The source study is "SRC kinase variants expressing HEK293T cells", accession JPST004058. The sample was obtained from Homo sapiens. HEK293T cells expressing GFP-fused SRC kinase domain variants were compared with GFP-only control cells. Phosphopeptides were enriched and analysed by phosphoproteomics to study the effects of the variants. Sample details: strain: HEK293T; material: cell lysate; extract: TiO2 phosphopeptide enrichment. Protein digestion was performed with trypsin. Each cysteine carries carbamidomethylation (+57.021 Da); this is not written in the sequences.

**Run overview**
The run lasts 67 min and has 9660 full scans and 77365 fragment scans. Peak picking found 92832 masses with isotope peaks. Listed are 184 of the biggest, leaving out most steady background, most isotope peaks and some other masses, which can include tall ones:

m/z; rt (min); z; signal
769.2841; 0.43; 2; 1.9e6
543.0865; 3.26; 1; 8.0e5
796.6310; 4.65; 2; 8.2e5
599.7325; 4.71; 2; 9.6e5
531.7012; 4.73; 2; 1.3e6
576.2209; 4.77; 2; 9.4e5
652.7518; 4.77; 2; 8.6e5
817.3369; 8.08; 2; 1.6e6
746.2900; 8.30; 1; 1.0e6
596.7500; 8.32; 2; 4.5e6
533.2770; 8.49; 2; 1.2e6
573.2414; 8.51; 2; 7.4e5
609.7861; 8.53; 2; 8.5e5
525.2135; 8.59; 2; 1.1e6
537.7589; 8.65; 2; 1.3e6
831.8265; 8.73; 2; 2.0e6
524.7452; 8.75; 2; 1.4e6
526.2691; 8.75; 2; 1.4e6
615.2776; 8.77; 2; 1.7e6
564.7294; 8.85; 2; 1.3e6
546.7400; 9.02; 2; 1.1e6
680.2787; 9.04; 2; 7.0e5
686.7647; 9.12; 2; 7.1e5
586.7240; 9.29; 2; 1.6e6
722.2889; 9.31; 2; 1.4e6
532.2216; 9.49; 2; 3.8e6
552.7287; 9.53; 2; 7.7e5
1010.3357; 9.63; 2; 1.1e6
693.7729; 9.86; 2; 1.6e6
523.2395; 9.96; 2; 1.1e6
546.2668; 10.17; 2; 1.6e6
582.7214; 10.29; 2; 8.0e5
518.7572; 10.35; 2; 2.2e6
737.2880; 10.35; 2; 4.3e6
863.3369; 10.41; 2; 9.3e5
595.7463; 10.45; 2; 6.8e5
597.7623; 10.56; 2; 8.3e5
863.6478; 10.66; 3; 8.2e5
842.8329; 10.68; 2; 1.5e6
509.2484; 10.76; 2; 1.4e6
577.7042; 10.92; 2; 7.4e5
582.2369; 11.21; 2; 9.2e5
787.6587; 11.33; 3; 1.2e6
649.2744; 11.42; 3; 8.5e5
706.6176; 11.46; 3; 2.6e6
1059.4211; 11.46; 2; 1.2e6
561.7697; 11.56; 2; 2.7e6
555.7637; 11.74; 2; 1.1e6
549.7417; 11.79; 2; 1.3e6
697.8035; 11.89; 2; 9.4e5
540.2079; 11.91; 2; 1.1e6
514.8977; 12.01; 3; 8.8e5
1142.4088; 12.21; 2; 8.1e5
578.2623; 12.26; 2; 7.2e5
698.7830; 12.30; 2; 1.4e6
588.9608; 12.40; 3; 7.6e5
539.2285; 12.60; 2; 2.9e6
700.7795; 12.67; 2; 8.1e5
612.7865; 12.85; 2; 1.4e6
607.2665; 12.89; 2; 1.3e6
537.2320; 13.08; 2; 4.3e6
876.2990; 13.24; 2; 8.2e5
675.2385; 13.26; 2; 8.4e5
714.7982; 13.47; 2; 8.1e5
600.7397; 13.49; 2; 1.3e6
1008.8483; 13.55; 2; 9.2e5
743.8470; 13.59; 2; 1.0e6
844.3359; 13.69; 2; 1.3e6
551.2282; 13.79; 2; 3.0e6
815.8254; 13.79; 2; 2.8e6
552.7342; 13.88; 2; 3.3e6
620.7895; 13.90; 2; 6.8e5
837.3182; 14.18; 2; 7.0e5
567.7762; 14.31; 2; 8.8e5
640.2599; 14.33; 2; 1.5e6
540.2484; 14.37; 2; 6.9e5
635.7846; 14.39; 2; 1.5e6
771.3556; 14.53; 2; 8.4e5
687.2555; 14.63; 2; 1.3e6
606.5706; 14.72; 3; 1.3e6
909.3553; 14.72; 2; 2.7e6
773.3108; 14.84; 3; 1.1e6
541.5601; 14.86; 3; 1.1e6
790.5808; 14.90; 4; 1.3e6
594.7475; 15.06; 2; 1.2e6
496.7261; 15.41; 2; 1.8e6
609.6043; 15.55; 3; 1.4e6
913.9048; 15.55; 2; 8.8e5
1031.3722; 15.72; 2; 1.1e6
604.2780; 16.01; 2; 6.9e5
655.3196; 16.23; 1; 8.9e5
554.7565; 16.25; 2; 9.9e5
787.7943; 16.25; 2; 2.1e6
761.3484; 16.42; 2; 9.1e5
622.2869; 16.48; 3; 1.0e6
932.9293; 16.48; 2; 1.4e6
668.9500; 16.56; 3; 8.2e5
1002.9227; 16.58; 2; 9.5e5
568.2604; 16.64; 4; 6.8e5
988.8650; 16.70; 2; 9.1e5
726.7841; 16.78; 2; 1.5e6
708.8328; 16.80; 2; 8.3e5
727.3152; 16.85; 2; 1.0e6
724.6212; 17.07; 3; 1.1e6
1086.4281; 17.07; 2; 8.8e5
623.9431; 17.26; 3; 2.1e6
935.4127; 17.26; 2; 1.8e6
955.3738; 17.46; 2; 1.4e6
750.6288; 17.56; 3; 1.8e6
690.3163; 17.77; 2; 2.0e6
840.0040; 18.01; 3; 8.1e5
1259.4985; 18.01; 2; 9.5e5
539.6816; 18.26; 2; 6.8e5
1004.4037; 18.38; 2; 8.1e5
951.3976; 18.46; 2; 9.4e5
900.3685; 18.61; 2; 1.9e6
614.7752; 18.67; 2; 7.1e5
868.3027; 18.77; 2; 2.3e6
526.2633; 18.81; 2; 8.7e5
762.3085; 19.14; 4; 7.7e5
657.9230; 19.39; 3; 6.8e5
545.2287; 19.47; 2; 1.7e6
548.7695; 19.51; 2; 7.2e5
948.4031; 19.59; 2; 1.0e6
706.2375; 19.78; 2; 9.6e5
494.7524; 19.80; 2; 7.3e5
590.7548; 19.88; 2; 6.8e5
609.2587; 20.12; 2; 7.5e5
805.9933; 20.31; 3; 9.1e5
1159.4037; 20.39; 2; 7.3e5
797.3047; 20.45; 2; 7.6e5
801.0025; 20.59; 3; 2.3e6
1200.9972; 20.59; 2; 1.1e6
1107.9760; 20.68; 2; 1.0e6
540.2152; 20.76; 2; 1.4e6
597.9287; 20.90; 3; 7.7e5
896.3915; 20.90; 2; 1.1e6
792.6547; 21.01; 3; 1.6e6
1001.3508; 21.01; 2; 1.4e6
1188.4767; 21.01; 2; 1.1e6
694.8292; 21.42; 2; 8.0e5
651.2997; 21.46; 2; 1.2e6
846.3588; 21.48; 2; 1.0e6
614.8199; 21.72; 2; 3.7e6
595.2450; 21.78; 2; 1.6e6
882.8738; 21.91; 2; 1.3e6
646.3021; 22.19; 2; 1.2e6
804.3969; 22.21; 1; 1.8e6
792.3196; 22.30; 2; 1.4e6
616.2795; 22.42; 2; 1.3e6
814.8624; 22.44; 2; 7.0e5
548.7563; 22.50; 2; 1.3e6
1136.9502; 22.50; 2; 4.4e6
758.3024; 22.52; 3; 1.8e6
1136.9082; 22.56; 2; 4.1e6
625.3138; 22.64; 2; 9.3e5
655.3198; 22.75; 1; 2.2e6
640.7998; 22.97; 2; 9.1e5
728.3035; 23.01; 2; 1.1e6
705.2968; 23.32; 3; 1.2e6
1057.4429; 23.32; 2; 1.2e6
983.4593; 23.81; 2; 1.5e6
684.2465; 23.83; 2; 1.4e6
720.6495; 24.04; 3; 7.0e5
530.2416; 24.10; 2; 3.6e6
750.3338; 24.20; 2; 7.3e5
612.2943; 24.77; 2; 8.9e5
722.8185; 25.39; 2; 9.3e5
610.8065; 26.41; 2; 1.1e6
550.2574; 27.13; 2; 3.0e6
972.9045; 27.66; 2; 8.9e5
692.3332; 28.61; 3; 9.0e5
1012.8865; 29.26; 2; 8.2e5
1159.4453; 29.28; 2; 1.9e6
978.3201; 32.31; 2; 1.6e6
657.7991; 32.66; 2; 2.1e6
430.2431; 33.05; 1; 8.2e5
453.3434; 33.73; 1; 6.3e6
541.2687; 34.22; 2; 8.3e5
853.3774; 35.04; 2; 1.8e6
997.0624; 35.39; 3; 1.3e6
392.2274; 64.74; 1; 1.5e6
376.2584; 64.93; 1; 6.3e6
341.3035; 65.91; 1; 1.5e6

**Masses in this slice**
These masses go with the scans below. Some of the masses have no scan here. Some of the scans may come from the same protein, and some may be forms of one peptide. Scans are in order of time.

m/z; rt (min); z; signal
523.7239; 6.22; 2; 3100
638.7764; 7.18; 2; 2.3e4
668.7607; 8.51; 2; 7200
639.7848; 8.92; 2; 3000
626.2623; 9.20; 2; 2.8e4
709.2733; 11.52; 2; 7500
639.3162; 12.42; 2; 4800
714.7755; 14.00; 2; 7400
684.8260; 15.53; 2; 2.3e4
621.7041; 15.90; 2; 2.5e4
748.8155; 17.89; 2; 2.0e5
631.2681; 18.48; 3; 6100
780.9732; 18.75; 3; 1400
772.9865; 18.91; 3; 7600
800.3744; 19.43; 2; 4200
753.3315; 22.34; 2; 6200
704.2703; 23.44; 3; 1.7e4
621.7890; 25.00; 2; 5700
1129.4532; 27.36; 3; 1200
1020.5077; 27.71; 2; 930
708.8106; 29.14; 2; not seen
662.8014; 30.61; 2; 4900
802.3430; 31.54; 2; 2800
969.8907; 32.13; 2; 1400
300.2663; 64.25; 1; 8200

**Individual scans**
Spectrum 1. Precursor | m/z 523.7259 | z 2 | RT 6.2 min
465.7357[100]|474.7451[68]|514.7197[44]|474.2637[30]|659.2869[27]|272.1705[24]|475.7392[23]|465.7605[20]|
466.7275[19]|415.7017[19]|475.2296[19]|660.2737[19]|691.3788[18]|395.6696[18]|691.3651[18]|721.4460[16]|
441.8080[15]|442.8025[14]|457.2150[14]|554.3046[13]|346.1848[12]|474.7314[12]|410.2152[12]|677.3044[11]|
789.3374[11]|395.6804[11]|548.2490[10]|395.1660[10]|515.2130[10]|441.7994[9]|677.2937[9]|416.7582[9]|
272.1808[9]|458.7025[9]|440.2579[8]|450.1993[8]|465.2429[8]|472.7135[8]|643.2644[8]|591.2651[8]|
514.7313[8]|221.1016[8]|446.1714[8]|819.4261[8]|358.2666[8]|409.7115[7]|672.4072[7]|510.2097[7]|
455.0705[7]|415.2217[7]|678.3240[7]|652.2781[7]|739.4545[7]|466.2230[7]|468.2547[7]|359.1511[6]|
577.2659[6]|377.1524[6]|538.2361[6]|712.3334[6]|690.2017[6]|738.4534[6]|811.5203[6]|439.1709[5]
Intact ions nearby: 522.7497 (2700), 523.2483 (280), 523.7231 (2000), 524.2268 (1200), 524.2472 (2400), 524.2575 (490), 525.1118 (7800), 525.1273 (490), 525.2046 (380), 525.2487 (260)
Top candidate: EQHNVS(+79.97)PR, 0.99
Protein: Sulfate transporter (SLC26A2, P50443)
Ion assignments: 272.1705: y2, 346.1848: y6-H3PO4^2, 377.1524: b3-H2O, 395.1660: b3, 410.2152: y7-H3PO4^2, 439.1709: y3, 440.2579: y4-H3PO4, 450.1993: y7-H2O^2, 474.7314: precursor-H3PO4^2, 514.7197: precursor-H2O^2, 515.2130: precursor-NH3^2, 538.2361: y4, 554.3046: y5-H3PO4, 652.2781: y5, 691.3651: y6-H3PO4, 789.3374: y6, 819.4261: y7-H3PO4

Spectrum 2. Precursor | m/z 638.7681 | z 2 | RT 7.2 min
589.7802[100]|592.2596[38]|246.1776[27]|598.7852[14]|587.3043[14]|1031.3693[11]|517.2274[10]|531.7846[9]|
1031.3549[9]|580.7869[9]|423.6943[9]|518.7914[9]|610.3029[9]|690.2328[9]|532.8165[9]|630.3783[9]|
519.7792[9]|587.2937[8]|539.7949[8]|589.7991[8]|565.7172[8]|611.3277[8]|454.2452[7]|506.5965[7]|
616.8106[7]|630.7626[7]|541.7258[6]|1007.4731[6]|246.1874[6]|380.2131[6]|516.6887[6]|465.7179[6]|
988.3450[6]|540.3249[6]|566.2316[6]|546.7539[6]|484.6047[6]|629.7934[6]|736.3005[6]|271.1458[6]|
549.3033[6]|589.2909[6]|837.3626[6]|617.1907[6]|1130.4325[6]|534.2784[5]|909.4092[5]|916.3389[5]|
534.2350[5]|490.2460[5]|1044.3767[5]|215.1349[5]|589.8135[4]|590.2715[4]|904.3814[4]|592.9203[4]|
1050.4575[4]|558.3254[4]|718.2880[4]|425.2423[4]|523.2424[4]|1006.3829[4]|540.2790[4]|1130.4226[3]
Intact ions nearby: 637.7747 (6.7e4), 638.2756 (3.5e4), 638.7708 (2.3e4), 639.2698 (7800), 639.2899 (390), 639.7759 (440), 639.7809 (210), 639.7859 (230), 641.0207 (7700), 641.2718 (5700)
Top candidate: NRHDS(+79.97)PEDVK, 0.99
Protein: Stress-induced-phosphoprotein 1 (STIP1, P31948)
Ion assignments: 246.1776: y2, 380.2131: a3, 490.2460: y4, 523.2424: b4, 565.7172: b9^2, 587.3043: y5, 589.7802: precursor-H3PO4^2, 592.2596: b5-H3PO4, 690.2328: b5, 736.3005: y6-H2O, 916.3389: b7, 1006.3829: y8, 1031.3549: b8, 1130.4226: b9

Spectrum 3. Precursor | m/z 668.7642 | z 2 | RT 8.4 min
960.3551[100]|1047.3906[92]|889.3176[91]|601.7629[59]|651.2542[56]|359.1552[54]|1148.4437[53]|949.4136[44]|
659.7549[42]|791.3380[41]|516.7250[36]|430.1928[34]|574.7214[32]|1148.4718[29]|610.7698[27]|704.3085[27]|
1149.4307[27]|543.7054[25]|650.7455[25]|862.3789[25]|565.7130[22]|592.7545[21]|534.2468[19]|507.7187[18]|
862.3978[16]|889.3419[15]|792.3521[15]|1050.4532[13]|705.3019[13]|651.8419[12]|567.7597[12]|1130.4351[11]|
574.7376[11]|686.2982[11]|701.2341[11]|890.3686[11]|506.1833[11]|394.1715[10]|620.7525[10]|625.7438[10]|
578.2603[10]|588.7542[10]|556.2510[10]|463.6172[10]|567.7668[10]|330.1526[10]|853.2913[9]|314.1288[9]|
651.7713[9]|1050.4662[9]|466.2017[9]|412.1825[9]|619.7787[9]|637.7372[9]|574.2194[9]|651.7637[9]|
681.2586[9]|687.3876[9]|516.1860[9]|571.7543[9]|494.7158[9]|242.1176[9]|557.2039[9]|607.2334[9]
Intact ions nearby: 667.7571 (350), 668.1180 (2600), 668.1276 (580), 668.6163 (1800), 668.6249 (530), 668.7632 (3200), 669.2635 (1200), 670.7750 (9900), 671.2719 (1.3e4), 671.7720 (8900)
Top candidate: STTSASTS(+79.97)EEEK, 0.85 / STTSAST(+79.97)SEEEK, 0.10
Protein: NF-kappa-B-activating protein (NKAP, Q8N5F7)
Ion assignments (best match): 359.1552: b4-H2O, 430.1928: b5-H2O, 534.2468: y4, 565.7130: y10-H2O^2, 574.7214: y10^2, 619.7787: precursor-H3PO4^2, 659.7549: precursor-H2O^2, 701.2341: y5, 704.3085: y6-H3PO4, 705.3019: b8-H3PO4, 791.3380: y7-H3PO4, 862.3789: y8-H3PO4, 889.3176: y7, 949.4136: y9-H3PO4, 960.3551: y8, 1047.3906: y9, 1050.4532: y10-H3PO4, 1130.4351: y10-H2O, 1148.4437: y10

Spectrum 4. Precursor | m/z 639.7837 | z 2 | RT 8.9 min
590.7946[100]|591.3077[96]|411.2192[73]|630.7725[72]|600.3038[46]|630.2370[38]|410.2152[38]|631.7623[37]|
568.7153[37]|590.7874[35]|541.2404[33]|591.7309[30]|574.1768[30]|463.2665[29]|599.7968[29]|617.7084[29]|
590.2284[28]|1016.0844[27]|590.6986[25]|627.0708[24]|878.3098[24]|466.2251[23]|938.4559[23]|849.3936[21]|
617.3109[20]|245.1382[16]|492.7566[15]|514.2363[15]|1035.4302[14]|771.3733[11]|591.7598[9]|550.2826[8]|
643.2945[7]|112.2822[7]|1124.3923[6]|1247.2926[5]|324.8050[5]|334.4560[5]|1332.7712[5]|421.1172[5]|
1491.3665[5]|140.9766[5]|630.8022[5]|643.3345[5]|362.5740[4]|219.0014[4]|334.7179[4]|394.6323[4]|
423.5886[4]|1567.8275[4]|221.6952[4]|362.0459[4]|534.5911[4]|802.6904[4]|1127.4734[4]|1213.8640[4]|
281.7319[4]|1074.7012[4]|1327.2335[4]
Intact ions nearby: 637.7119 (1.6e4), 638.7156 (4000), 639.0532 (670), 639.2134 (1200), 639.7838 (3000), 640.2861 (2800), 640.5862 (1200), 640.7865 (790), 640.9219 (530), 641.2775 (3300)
Top candidate: RSPS(+79.97)PGNSPSGR, 0.85 / something unlisted, 0.15
Protein: Mitogen-activated protein kinase kinase kinase 1 (MAP3K1, Q13233)
Ion assignments: 410.2152: b4-H3PO4, 590.7946: precursor-H3PO4^2, 617.3109: y6, 630.7725: precursor-H2O^2, 771.3733: y8, 1035.4302: y10

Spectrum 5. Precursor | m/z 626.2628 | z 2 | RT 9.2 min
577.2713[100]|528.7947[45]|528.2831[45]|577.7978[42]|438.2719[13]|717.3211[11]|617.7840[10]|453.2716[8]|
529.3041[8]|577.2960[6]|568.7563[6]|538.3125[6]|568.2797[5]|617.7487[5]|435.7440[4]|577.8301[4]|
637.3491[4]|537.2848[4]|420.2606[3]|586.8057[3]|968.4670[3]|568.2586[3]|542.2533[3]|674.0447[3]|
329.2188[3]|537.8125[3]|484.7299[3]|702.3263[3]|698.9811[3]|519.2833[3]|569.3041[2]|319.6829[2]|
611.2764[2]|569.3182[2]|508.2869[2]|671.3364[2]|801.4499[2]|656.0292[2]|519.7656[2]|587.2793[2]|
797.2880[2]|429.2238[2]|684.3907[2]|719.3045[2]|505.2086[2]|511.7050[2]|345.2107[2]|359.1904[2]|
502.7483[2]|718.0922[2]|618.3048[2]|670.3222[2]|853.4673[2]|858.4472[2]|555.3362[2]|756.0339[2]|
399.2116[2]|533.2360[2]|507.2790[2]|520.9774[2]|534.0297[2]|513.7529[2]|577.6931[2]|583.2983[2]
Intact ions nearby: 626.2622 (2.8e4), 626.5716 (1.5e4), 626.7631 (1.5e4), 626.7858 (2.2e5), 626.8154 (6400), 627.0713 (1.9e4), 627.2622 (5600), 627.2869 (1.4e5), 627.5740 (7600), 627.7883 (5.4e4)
Top candidate: ANS(+79.97)TQSRLS(+79.97)K, 0.90
Protein: WD repeat-containing protein 20 (WDR20, Q8TBZ3)
Ion assignments: 329.2188: y3-H3PO4, 484.7299: y8-H3PO4^2, 577.2713: precursor-H3PO4^2, 583.2983: y4, 617.7487: precursor-NH3^2, 670.3222: y5, 801.4499: y7-H3PO4, 968.4670: y8-H3PO4

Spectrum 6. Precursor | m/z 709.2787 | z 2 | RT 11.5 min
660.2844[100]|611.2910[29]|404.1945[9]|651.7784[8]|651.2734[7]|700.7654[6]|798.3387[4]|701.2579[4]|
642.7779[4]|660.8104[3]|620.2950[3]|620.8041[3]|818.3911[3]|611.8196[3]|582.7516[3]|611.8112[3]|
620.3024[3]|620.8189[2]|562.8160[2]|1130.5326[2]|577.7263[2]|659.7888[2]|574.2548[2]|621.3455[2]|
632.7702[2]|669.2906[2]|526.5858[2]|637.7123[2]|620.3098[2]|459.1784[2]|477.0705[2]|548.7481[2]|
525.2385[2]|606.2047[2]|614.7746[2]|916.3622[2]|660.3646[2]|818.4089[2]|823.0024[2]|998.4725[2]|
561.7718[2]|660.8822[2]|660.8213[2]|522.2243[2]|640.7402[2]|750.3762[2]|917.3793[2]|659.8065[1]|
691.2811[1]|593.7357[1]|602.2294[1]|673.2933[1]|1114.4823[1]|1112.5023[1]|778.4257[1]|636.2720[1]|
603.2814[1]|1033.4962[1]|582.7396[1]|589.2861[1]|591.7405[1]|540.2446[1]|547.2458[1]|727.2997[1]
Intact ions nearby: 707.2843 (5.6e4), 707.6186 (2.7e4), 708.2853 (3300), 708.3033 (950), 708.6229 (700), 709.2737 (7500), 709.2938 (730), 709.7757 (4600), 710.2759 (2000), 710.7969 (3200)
Top candidate: HS(+79.97)DSIARS(+79.97)PCK, 0.80 / HSDS(+79.97)IARS(+79.97)PCK, 0.10
Protein: Serine/arginine-rich splicing factor 12 (SRSF12, Q8WXF0)
Ion assignments (best match): 404.1945: y3, 522.2243: b5-H3PO4, 591.7405: y10-H3PO4^2, 640.7402: y10^2, 660.2844: precursor-H3PO4^2, 700.7654: precursor-NH3^2, 727.2997: y5, 798.3387: y6, 916.3622: b8-H3PO4

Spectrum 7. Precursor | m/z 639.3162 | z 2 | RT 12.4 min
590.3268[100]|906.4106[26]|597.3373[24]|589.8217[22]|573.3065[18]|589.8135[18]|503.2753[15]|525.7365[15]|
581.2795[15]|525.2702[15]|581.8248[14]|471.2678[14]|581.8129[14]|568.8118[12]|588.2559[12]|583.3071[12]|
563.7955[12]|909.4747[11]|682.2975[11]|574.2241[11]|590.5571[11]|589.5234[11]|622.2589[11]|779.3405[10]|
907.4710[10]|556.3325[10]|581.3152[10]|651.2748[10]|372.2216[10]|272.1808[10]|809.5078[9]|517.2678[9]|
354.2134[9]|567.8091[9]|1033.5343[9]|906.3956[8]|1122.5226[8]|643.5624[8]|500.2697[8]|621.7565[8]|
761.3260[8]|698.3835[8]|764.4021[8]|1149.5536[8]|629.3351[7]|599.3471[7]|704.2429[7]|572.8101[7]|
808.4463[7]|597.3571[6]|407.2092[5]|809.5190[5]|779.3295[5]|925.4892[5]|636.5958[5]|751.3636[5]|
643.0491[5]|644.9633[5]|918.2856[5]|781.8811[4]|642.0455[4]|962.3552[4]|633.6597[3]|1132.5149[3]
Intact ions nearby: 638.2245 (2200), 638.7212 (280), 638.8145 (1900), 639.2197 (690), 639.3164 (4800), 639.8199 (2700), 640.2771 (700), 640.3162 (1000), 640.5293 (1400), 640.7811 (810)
Top candidate: KGSQLS(+79.97)PQPQK, 0.75 / KGS(+79.97)QLSPQPQK, 0.15
Protein: Alpha-protein kinase 3 (ALPK3, Q96L96)
Ion assignments (best match): 354.2134: y3-H2O, 372.2216: y3, 517.2678: b10-H3PO4^2, 590.3268: precursor-H3PO4^2, 597.3373: y5, 761.3260: b7-NH3, 808.4463: b8-H3PO4, 906.4106: b8, 1033.5343: b10-H3PO4, 1132.5149: y10-NH3

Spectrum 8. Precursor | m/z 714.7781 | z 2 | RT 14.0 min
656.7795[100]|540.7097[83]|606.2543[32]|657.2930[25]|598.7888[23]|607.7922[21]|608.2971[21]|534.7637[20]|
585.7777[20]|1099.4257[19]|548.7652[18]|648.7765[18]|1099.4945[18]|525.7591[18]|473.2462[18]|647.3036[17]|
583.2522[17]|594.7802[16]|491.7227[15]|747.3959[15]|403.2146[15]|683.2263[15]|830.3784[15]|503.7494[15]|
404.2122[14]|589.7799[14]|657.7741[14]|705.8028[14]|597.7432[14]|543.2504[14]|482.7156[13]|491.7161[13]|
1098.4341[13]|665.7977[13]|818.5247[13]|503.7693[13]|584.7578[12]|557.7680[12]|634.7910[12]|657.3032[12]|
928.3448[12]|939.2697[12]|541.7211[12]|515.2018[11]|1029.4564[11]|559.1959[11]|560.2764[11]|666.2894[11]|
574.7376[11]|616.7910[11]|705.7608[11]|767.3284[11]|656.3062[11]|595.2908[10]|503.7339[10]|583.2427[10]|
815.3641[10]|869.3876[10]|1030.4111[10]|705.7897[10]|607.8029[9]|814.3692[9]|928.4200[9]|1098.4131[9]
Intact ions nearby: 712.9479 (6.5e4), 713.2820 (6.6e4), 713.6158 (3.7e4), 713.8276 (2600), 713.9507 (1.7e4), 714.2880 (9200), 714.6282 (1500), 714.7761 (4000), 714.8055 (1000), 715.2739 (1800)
Top candidate: RGSATSSS(+79.97)NTS(+79.97)LT, 0.75 / RGSATSS(+79.97)SNTS(+79.97)LT, 0.15
Protein: Fibronectin type III and SPRY domain-containing protein 1 (FSD1, Q9BTV5)
Ion assignments (best match): 403.2146: y4-H3PO4, 473.2462: b5, 515.2018: b10^2, 543.2504: b6-NH3, 560.2764: b6, 606.2543: b12-H3PO4^2, 647.3036: b7, 705.7608: precursor-H2O^2, 830.3784: b9-H3PO4, 928.3448: b9, 939.2697: y8-NH3, 1030.4111: y10-H3PO4, 1098.4131: b11-H3PO4

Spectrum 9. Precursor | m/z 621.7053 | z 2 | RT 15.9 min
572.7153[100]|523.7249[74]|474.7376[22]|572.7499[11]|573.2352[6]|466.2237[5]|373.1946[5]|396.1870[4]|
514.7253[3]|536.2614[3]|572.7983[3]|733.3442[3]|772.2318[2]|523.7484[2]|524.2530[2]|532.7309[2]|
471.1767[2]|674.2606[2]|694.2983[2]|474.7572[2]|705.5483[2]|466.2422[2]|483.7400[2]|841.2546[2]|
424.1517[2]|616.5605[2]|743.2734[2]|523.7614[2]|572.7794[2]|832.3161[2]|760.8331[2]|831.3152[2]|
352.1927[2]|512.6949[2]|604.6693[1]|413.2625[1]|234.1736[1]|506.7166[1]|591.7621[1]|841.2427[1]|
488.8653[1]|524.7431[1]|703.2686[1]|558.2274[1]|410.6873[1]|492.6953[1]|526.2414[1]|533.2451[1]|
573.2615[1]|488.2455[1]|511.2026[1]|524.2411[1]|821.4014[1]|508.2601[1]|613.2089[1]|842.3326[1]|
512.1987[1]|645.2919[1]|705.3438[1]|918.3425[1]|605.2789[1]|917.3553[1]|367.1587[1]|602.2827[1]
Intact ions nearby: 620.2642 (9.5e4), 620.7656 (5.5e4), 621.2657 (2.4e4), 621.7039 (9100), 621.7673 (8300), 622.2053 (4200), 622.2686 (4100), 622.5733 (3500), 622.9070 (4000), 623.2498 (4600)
Top candidate: RFS(+79.97)YS(+79.97)QS(+79.97)K, 0.85 / something unlisted, 0.15
Protein: Serine/arginine-rich splicing factor 12 (SRSF12, Q8WXF0)
Ion assignments: 373.1946: b3-H3PO4, 424.1517: y3-H2O, 471.1767: b3, 536.2614: b4-H3PO4, 572.7153: precursor-H3PO4^2, 674.2606: y5-H3PO4, 703.2686: b5-H3PO4, 772.2318: y5, 831.3152: b6-H3PO4, 832.3161: b6-H3PO4 iso1, 841.2546: y6-H3PO4

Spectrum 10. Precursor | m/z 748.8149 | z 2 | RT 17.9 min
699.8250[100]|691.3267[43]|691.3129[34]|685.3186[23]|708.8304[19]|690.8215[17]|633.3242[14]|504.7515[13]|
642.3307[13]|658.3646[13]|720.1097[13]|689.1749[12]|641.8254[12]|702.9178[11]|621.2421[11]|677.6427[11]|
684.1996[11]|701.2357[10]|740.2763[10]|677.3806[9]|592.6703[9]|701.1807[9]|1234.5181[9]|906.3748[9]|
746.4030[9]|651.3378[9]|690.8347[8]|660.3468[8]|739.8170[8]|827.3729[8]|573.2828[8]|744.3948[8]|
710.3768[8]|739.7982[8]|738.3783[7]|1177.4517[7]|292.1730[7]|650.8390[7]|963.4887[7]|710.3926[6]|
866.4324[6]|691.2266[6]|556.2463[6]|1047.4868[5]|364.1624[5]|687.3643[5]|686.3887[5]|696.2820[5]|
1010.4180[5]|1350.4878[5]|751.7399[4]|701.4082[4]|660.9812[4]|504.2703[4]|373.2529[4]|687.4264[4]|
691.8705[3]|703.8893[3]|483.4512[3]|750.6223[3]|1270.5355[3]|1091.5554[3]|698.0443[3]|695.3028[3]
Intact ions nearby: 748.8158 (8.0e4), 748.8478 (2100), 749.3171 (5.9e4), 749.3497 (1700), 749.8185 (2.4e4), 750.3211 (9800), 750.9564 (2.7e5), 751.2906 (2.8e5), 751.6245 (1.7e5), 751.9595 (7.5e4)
Top candidate: RYPS(+79.97)S(+79.97)ISSSPQK, 0.45 / RY(+79.97)PSS(+79.97)ISSSPQK, 0.10 / RY(+79.97)PS(+79.97)SISSSPQK, 0.10 / RYPSS(+79.97)ISSS(+79.97)PQK, 0.05 / something unlisted, 0.30
Protein: Ubiquitin-associated protein 2-like (UBAP2L, Q14157), if the peptide is right
Ion assignments (best match): 292.1730: a2, 633.3242: y6, 699.8250: precursor-H3PO4^2, 739.7982: precursor-H2O^2, 746.4030: y7, 1177.4517: y10, 1350.4878: b11

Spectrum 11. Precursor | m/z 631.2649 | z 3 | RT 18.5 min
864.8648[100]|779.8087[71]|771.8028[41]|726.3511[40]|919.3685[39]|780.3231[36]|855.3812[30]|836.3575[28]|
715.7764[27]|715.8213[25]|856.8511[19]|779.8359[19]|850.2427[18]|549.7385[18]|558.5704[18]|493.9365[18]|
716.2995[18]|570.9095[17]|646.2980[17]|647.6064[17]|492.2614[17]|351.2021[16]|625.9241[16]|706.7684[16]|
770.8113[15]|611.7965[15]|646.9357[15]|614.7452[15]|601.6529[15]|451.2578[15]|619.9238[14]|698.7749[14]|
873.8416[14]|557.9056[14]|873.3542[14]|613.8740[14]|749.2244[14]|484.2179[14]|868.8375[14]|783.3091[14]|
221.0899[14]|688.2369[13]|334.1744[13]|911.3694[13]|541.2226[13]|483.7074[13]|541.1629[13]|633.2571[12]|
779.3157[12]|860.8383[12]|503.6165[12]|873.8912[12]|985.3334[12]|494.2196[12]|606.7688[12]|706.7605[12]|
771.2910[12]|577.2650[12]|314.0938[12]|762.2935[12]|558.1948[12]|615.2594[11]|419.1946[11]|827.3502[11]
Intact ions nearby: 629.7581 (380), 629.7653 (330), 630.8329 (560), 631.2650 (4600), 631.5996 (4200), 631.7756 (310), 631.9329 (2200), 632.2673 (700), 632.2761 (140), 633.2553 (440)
Top candidate: YGLQDSDEEEEEHPSK, 0.99
Protein: Nuclear pore complex protein Nup98-Nup96 (NUP98, P52948)
Ion assignments: 221.0899: b2, 334.1744: b3, 419.1946: y7-H2O^2, 483.7074: y8-H2O^2, 557.9056: y14^3, 577.2650: b5, 614.7452: y10^2, 706.7684: y12-H2O^2, 715.7764: y12^2, 726.3511: y6, 762.2935: b7-NH3, 770.8113: y13-H2O^2, 771.2910: y13-NH3^2, 779.3157: b7, 779.8087: y13^2, 827.3502: y14-H2O^2, 836.3575: y14^2, 855.3812: y7, 864.8648: y15^2, 873.3542: b15^2

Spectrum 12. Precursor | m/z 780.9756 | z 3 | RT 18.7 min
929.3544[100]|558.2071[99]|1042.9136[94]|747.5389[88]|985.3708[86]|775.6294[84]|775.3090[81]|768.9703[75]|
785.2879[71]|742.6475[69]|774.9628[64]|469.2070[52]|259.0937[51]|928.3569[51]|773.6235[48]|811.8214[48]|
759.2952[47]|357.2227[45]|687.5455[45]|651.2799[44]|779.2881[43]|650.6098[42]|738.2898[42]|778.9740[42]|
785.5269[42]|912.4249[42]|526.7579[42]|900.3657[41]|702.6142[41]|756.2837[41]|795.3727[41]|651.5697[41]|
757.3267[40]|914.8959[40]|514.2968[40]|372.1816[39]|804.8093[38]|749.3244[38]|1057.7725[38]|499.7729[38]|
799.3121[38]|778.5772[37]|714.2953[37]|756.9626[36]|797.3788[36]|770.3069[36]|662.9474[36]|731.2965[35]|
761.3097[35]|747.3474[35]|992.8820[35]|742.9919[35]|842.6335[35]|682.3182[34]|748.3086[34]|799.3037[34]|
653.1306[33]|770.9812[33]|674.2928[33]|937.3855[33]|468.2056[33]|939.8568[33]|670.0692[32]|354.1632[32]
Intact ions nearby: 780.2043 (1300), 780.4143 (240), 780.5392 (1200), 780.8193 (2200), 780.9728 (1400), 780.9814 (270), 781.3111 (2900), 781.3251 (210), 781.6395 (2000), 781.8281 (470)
Top candidate: EELNGAMEHTNSNESDSS(+79.97)PGR, 0.50 / EELNGAMEHTNSNESDS(+79.97)SPGR, 0.25 / EELNGAMEHTNSNES(+79.97)DSSPGR, 0.15
Protein: Forkhead box protein P1 (FOXP1, Q9H334)
Ion assignments (best match): 259.0937: b2, 354.1632: b3-H2O, 372.1816: b3, 468.2056: b4-H2O, 558.2071: y10^2, 714.2953: b13^2, 748.3086: precursor-H3PO4^3, 770.3069: b14-NH3^2, 774.9628: precursor-H2O^3, 775.3090: precursor-NH3^3, 785.2879: y7, 928.3569: y17^2, 985.3708: y18^2

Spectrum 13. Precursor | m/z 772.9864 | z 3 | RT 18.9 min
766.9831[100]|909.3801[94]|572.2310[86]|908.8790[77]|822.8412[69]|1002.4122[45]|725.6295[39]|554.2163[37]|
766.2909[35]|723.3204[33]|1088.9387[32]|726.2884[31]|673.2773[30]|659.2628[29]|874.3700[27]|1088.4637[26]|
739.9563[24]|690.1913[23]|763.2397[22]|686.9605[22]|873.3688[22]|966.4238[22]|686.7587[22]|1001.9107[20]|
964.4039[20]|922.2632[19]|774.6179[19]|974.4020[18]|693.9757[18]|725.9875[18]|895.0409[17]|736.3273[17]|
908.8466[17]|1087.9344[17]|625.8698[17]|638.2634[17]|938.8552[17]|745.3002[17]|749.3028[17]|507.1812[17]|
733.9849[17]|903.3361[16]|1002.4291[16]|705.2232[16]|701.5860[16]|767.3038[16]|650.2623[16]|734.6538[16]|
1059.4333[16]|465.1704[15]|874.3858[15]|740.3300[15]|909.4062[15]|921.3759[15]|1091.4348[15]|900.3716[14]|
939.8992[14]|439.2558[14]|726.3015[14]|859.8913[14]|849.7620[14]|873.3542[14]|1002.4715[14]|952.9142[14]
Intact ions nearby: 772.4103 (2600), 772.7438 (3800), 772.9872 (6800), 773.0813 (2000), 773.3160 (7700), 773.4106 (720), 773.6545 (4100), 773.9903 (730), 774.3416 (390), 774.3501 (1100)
Top candidate: AAGDGEATTPEERES(+79.97)PTVS(+79.97)PR, 0.80 / AAGDGEATTPEERES(+79.97)PT(+79.97)VSPR, 0.10 / AAGDGEATTPEERESPT(+79.97)VS(+79.97)PR, 0.10
Protein: Alpha-protein kinase 3 (ALPK3, Q96L96)
Ion assignments (best match): 465.1704: int(S(+79.97)PTV), 554.2163: b7-H2O, 572.2310: b7, 650.2623: y10-H2O^2, 659.2628: y10^2, 673.2773: b8, 723.3204: y12-H3PO4^2, 725.6295: y19^3, 736.3273: y6, 740.3300: precursor-H3PO4^3, 749.3028: y20^3, 766.9831: precursor-H2O^3, 767.3038: precursor-NH3^3, 822.8412: y13^2, 859.8913: y15-H3PO4^2, 873.3542: y14^2, 900.3716: y15-NH3^2, 903.3361: y7, 908.8790: y15^2, 909.3801: y15^2 iso1, 939.8992: b18^2, 952.9142: y17-H3PO4^2, 964.4039: y16-H2O^2, 974.4020: b19-H3PO4^2, 1001.9107: y17^2, 1002.4122: y17^2 iso1, 1059.4333: y18^2, 1087.9344: y19^2

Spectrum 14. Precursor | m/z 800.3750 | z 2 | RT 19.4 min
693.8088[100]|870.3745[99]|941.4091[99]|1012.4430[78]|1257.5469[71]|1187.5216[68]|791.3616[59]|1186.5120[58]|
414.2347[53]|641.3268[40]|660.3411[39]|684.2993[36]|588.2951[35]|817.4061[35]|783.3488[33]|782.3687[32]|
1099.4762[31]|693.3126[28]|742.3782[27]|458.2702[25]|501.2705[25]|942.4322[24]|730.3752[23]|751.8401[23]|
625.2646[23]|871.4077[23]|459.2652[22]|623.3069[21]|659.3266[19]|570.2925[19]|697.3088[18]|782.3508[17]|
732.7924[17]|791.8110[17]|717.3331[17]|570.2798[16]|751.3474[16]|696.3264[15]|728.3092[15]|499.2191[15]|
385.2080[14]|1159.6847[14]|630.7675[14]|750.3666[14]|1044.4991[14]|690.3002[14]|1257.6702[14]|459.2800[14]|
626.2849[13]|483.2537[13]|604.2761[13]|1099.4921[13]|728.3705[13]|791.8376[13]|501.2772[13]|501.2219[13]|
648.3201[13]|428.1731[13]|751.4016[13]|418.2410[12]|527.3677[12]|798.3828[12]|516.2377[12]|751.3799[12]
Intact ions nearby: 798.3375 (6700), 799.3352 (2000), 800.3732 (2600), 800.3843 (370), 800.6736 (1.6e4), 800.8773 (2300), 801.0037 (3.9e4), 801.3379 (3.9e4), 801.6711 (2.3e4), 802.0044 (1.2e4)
Top candidate: TLQASSAASSAS(+79.97)PVSR, 0.95
Protein: DNA repair protein XRCC1 (XRCC1, P18887)
Ion assignments: 414.2347: b4, 458.2702: y4, 483.2537: b5-H2O, 501.2705: b5, 570.2925: b6-H2O, 588.2951: b6, 625.2646: y5, 641.3268: b7-H2O, 659.3266: b7, 684.2993: y14-H2O^2, 693.3126: y14^2, 730.3752: b8, 751.3799: precursor-H3PO4^2, 783.3488: y7, 791.3616: precursor-H2O^2, 817.4061: b9, 870.3745: y8, 941.4091: y9, 1012.4430: y10, 1044.4991: b12-H3PO4, 1099.4762: y11, 1186.5120: y12, 1187.5216: y12 iso1, 1257.5469: y13

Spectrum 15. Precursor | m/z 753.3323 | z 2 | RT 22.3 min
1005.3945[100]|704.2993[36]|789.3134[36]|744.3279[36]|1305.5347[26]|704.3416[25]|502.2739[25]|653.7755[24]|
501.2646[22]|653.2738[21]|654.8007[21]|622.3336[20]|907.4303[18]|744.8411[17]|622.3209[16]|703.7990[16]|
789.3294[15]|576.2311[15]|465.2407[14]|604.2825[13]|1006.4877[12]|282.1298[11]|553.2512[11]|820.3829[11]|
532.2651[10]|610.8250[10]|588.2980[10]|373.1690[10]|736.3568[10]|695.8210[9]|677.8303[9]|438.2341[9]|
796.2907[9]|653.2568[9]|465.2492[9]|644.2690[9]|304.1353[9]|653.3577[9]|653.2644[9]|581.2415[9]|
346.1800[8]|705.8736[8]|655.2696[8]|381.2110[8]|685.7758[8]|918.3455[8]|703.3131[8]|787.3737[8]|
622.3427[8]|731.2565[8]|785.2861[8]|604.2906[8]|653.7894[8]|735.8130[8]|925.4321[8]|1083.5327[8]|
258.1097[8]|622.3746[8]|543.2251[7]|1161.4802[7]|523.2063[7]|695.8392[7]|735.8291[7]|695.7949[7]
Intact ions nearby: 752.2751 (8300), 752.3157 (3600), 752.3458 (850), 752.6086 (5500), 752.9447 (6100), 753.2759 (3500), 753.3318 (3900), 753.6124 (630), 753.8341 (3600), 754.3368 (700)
Top candidate: VTSGGVSES(+79.97)PSGFSK, 0.98
Protein: Serine/threonine-protein kinase Chk1 (CHEK1, O14757)
Ion assignments: 346.1800: y7-H3PO4^2, 373.1690: int(GVSE), 381.2110: y3, 438.2341: y4, 501.2646: b6, 532.2651: y11-H3PO4^2, 581.2415: y11^2, 588.2980: b7, 604.2825: y13-H3PO4^2, 622.3209: y6, 644.2690: y13-H2O^2, 653.2738: y13^2, 653.7755: y13^2 iso1, 654.8007: y14-H3PO4^2, 703.7990: y14^2, 704.3416: precursor-H3PO4^2, 744.3279: precursor-H2O^2, 789.3134: y7, 820.3829: y8-H3PO4, 907.4303: y9-H3PO4, 918.3455: y8, 1005.3945: y9, 1006.4877: y10-H3PO4, 1161.4802: y11, 1305.5347: y13

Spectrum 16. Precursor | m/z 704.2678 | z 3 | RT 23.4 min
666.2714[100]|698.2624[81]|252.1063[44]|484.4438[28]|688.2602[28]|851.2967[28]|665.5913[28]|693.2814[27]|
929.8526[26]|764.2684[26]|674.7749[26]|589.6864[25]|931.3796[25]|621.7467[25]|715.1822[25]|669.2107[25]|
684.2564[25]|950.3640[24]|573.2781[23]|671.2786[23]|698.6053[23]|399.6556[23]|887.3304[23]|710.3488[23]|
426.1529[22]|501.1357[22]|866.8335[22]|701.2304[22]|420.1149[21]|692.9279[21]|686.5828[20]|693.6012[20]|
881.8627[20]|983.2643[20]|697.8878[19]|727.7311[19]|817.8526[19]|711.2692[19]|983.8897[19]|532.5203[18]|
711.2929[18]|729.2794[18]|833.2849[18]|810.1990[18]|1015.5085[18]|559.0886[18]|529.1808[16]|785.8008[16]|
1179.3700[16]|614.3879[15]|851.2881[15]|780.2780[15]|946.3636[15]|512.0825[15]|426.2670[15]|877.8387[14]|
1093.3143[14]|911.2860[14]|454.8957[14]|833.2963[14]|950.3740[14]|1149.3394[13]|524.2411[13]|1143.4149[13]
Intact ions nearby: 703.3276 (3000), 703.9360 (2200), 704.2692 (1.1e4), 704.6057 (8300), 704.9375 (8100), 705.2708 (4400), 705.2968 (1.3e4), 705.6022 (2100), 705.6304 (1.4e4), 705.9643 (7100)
Top candidate: unknown

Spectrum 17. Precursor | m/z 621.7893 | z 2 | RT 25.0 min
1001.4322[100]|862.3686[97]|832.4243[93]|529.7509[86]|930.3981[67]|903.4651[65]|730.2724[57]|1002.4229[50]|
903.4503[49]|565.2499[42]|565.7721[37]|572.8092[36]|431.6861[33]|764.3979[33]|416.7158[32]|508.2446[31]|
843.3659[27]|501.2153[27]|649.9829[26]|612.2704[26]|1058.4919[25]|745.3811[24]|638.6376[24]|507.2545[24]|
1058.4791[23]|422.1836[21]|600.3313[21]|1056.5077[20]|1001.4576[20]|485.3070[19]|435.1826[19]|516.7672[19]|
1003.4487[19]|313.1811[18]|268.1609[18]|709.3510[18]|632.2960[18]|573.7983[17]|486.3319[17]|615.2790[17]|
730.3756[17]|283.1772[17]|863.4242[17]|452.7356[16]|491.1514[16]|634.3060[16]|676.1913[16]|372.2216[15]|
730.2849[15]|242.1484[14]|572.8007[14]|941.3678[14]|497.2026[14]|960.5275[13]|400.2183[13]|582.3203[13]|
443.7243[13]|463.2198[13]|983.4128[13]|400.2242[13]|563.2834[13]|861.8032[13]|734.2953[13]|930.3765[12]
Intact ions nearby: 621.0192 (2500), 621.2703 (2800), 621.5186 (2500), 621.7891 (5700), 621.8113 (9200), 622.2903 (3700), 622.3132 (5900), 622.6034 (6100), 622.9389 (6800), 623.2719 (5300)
Top candidate: LQASLS(+79.97)SSDVR, 0.65 / LQASLSSS(+79.97)DVR, 0.20 / LQASLSS(+79.97)SDVR, 0.10
Protein: Protein Shroom2 (SHROOM2, Q13796)
Ion assignments (best match): 242.1484: b2, 313.1811: b3, 372.2216: a4, 400.2183: b4, 416.7158: y8-H3PO4^2, 422.1836: y7^2, 501.2153: y9^2, 563.2834: y5, 565.2499: y10^2, 572.8007: precursor-H3PO4^2, 582.3203: b6-H3PO4, 632.2960: y6-H3PO4, 730.2724: y6, 745.3811: y7-H3PO4, 832.4243: y8-H3PO4, 843.3659: y7, 903.4503: y9-H3PO4, 930.3981: y8, 983.4128: y9-H2O, 1001.4322: y9

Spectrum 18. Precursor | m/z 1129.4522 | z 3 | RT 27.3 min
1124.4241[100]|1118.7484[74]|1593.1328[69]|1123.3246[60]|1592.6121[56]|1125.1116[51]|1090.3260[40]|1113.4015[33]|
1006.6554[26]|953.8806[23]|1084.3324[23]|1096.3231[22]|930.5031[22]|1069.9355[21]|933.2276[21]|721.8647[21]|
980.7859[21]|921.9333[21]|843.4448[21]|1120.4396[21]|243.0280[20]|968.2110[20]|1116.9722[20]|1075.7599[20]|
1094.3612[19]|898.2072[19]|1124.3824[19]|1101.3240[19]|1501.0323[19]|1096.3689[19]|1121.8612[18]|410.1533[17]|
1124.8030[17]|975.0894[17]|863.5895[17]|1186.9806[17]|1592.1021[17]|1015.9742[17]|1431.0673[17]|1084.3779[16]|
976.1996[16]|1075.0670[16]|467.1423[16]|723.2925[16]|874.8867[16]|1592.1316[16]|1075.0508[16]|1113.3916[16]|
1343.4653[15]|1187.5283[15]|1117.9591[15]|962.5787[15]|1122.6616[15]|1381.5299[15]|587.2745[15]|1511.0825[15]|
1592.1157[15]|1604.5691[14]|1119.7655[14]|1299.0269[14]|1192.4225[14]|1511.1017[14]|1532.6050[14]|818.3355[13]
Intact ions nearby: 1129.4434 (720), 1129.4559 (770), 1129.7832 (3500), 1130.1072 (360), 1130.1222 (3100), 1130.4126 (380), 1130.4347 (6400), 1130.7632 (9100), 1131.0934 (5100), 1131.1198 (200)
Top candidate: unidentified

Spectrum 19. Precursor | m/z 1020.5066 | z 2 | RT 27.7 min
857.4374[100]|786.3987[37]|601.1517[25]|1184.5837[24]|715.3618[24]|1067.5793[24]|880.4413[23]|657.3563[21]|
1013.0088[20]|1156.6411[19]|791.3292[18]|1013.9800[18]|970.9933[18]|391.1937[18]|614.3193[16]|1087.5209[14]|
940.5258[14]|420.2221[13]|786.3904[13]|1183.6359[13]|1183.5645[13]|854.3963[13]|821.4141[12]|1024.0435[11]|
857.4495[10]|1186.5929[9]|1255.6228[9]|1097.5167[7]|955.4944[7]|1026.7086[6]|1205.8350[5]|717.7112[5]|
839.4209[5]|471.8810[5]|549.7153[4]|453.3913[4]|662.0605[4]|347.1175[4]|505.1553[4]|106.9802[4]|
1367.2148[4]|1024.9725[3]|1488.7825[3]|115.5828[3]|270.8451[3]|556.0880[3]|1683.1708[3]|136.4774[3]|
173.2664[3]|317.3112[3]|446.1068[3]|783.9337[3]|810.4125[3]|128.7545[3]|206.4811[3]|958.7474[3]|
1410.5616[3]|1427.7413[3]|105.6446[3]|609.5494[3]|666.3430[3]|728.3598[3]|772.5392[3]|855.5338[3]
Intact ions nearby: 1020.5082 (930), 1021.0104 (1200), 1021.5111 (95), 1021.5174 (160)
Top candidate: no reliable match

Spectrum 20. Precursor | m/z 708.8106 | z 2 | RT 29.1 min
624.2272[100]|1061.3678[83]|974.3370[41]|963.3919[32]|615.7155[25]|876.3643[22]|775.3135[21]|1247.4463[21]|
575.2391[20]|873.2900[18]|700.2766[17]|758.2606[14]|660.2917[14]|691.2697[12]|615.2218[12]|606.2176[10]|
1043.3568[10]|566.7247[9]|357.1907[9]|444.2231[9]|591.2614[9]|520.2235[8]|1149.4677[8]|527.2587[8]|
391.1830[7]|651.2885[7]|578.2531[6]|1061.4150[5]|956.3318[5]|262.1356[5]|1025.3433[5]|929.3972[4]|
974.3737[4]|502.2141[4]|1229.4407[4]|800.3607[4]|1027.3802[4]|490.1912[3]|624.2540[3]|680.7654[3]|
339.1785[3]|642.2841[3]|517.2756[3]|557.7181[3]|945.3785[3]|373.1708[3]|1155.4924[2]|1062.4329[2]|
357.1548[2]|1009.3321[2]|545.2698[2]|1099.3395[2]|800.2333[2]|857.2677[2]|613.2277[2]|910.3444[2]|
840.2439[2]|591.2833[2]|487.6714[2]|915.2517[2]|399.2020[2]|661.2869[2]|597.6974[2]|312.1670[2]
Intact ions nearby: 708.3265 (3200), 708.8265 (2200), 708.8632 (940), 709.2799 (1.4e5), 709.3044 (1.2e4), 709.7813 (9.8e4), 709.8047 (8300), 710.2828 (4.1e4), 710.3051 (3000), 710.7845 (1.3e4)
Top candidate: unidentified

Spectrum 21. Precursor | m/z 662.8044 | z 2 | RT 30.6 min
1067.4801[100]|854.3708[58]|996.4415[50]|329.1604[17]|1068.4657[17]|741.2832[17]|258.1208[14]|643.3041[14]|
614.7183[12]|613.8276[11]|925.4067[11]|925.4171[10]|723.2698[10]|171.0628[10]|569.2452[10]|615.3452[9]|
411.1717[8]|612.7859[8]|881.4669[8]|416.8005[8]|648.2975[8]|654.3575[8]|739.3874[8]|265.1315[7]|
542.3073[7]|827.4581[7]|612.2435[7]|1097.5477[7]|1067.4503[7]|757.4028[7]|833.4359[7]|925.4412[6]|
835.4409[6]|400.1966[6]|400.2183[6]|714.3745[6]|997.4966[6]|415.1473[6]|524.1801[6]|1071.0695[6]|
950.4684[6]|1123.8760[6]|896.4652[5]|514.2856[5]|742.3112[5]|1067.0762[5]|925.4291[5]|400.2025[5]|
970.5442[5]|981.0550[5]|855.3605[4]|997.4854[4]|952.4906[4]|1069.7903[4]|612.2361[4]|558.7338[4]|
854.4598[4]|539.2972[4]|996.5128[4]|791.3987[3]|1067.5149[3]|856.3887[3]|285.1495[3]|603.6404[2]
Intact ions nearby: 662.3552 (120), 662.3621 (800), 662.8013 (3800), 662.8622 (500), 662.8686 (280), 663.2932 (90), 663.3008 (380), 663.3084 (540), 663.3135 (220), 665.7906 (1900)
Top candidate: AWAAALENSS(+79.97)PK, 0.90 / AWAAALENS(+79.97)SPK, 0.10
Protein: Peroxisome proliferator-activated receptor gamma coactivator-related protein 1 (PPRC1, Q5VV67)
Ion assignments (best match): 258.1208: b2, 329.1604: b3, 400.1966: b4, 400.2183: y4-H3PO4, 411.1717: y3, 612.2361: y5, 643.3041: y6-H3PO4, 723.2698: y6-H2O, 741.2832: y6, 854.3708: y7, 925.4067: y8, 996.4415: y9, 1067.4801: y10

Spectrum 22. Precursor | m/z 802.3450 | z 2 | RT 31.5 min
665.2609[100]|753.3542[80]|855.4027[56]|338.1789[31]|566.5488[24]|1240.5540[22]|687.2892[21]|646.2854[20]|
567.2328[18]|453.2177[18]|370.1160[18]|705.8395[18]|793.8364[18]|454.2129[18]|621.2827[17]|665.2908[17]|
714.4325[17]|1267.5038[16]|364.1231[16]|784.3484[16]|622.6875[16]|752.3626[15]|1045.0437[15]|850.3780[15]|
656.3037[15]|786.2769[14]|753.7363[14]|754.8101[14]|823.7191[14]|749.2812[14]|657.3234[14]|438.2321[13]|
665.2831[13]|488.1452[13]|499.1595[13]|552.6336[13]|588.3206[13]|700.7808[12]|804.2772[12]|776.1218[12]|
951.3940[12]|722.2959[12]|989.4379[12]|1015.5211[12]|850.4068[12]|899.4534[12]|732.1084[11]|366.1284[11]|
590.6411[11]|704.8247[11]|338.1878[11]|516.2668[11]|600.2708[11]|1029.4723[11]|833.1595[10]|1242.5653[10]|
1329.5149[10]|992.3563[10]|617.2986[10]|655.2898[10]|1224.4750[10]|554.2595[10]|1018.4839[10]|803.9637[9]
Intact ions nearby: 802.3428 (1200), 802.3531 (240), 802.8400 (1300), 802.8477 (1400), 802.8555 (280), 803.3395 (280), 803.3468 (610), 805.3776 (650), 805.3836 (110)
Top candidate: PVS(+79.97)PNSSPFGTDYR, 0.98
Protein: CTTNBP2 N-terminal-like protein (CTTNBP2NL, Q9P2B4)
Ion assignments: 338.1789: y2, 364.1231: b3, 453.2177: y3, 554.2595: y4, 655.2898: y12-H3PO4^2, 704.8247: y13-H3PO4^2, 749.2812: b7, 753.3542: precursor-H3PO4^2, 793.8364: precursor-NH3^2, 855.4027: y7, 1029.4723: y9, 1240.5540: y11

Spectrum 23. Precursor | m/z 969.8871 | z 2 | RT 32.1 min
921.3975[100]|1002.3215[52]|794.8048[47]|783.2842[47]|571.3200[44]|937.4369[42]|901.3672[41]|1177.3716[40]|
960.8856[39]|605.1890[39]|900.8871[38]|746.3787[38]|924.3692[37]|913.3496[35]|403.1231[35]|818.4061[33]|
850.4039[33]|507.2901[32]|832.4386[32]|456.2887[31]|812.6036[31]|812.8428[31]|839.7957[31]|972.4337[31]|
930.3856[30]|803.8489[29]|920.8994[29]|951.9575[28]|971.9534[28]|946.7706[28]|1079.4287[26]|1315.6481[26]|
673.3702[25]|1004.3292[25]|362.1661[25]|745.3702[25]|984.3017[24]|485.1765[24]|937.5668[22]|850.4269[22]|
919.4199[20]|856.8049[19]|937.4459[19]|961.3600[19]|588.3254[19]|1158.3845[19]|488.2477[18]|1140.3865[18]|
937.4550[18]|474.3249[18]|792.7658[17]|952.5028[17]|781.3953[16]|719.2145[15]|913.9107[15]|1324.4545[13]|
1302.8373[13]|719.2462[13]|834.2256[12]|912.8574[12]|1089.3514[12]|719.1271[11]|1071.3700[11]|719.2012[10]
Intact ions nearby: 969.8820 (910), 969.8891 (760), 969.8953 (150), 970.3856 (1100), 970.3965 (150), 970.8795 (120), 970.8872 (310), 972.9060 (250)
Top candidate: LLQTCFSSPADDS(+79.97)M(+15.99)DR, 0.99
Protein: Hsp70-binding protein 1 (HSPBP1, Q9NZL4)
Ion assignments: 456.2887: b4, 719.2012: y5, 745.3702: b6-H2O, 792.7658: y13^2, 834.2256: y6, 850.4039: b7, 856.8049: y14^2, 913.3496: y15^2, 919.4199: b8-H2O, 920.8994: precursor-H3PO4^2, 937.4459: b8, 960.8856: precursor-H2O^2, 961.3600: precursor-NH3^2, 984.3017: y8-H2O, 1002.3215: y8, 1089.3514: y9, 1158.3845: y10-H2O

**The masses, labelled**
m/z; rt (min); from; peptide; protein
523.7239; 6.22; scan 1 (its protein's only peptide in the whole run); EQHNVS(+79.97)PR; SLC26A2 (rests on one peptide)
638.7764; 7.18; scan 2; NRHDS(+79.97)PEDVK; STIP1
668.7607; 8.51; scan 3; STTSASTS(+79.97)EEEK (site uncertain); NKAP
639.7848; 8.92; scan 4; RSPS(+79.97)PGNSPSGR; MAP3K1
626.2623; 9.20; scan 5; ANS(+79.97)TQSRLS(+79.97)K; WDR20
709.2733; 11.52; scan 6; HS(+79.97)DSIARS(+79.97)PCK (site uncertain); SRSF12
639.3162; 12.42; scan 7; KGSQLS(+79.97)PQPQK (site uncertain); ALPK3
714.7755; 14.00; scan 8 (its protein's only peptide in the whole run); RGSATSSS(+79.97)NTS(+79.97)LT (site uncertain); FSD1 (rests on one peptide)
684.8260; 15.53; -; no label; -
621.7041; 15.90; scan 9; RFS(+79.97)YS(+79.97)QS(+79.97)K; SRSF12
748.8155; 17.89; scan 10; RYPS(+79.97)S(+79.97)ISSSPQK (only a guess); UBAP2L, if the peptide is right
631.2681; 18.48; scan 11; YGLQDSDEEEEEHPSK; NUP98
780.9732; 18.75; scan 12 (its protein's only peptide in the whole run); EELNGAMEHTNSNESDSS(+79.97)PGR (site uncertain); FOXP1 (rests on one peptide)
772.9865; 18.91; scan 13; AAGDGEATTPEERES(+79.97)PTVS(+79.97)PR (site uncertain); ALPK3
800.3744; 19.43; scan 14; TLQASSAASSAS(+79.97)PVSR; XRCC1
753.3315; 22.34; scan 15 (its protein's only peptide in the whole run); VTSGGVSES(+79.97)PSGFSK; CHEK1 (rests on one peptide)
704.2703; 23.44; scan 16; no label; -
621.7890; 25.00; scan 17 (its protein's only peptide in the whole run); LQASLS(+79.97)SSDVR (site uncertain); SHROOM2 (rests on one peptide)
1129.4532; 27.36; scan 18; no label; -
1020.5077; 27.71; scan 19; no label; -
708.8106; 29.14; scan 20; no label; -
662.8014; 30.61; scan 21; AWAAALENSS(+79.97)PK (site uncertain); PPRC1
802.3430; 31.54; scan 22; PVS(+79.97)PNSSPFGTDYR; CTTNBP2NL
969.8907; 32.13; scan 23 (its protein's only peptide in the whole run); LLQTCFSSPADDS(+79.97)M(+15.99)DR; HSPBP1 (rests on one peptide)
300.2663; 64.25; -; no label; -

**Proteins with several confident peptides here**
- Scans 6 and 9: 2 peptides of Serine/arginine-rich splicing factor 12 (SRSF12, Q8WXF0). These scans cover residues 144-151 and 216-226 of its 261 residues.
- Scans 7 and 13: 2 peptides of Alpha-protein kinase 3 (ALPK3, Q96L96). These scans cover residues 1174-1194 and 1648-1658 of its 1705 residues.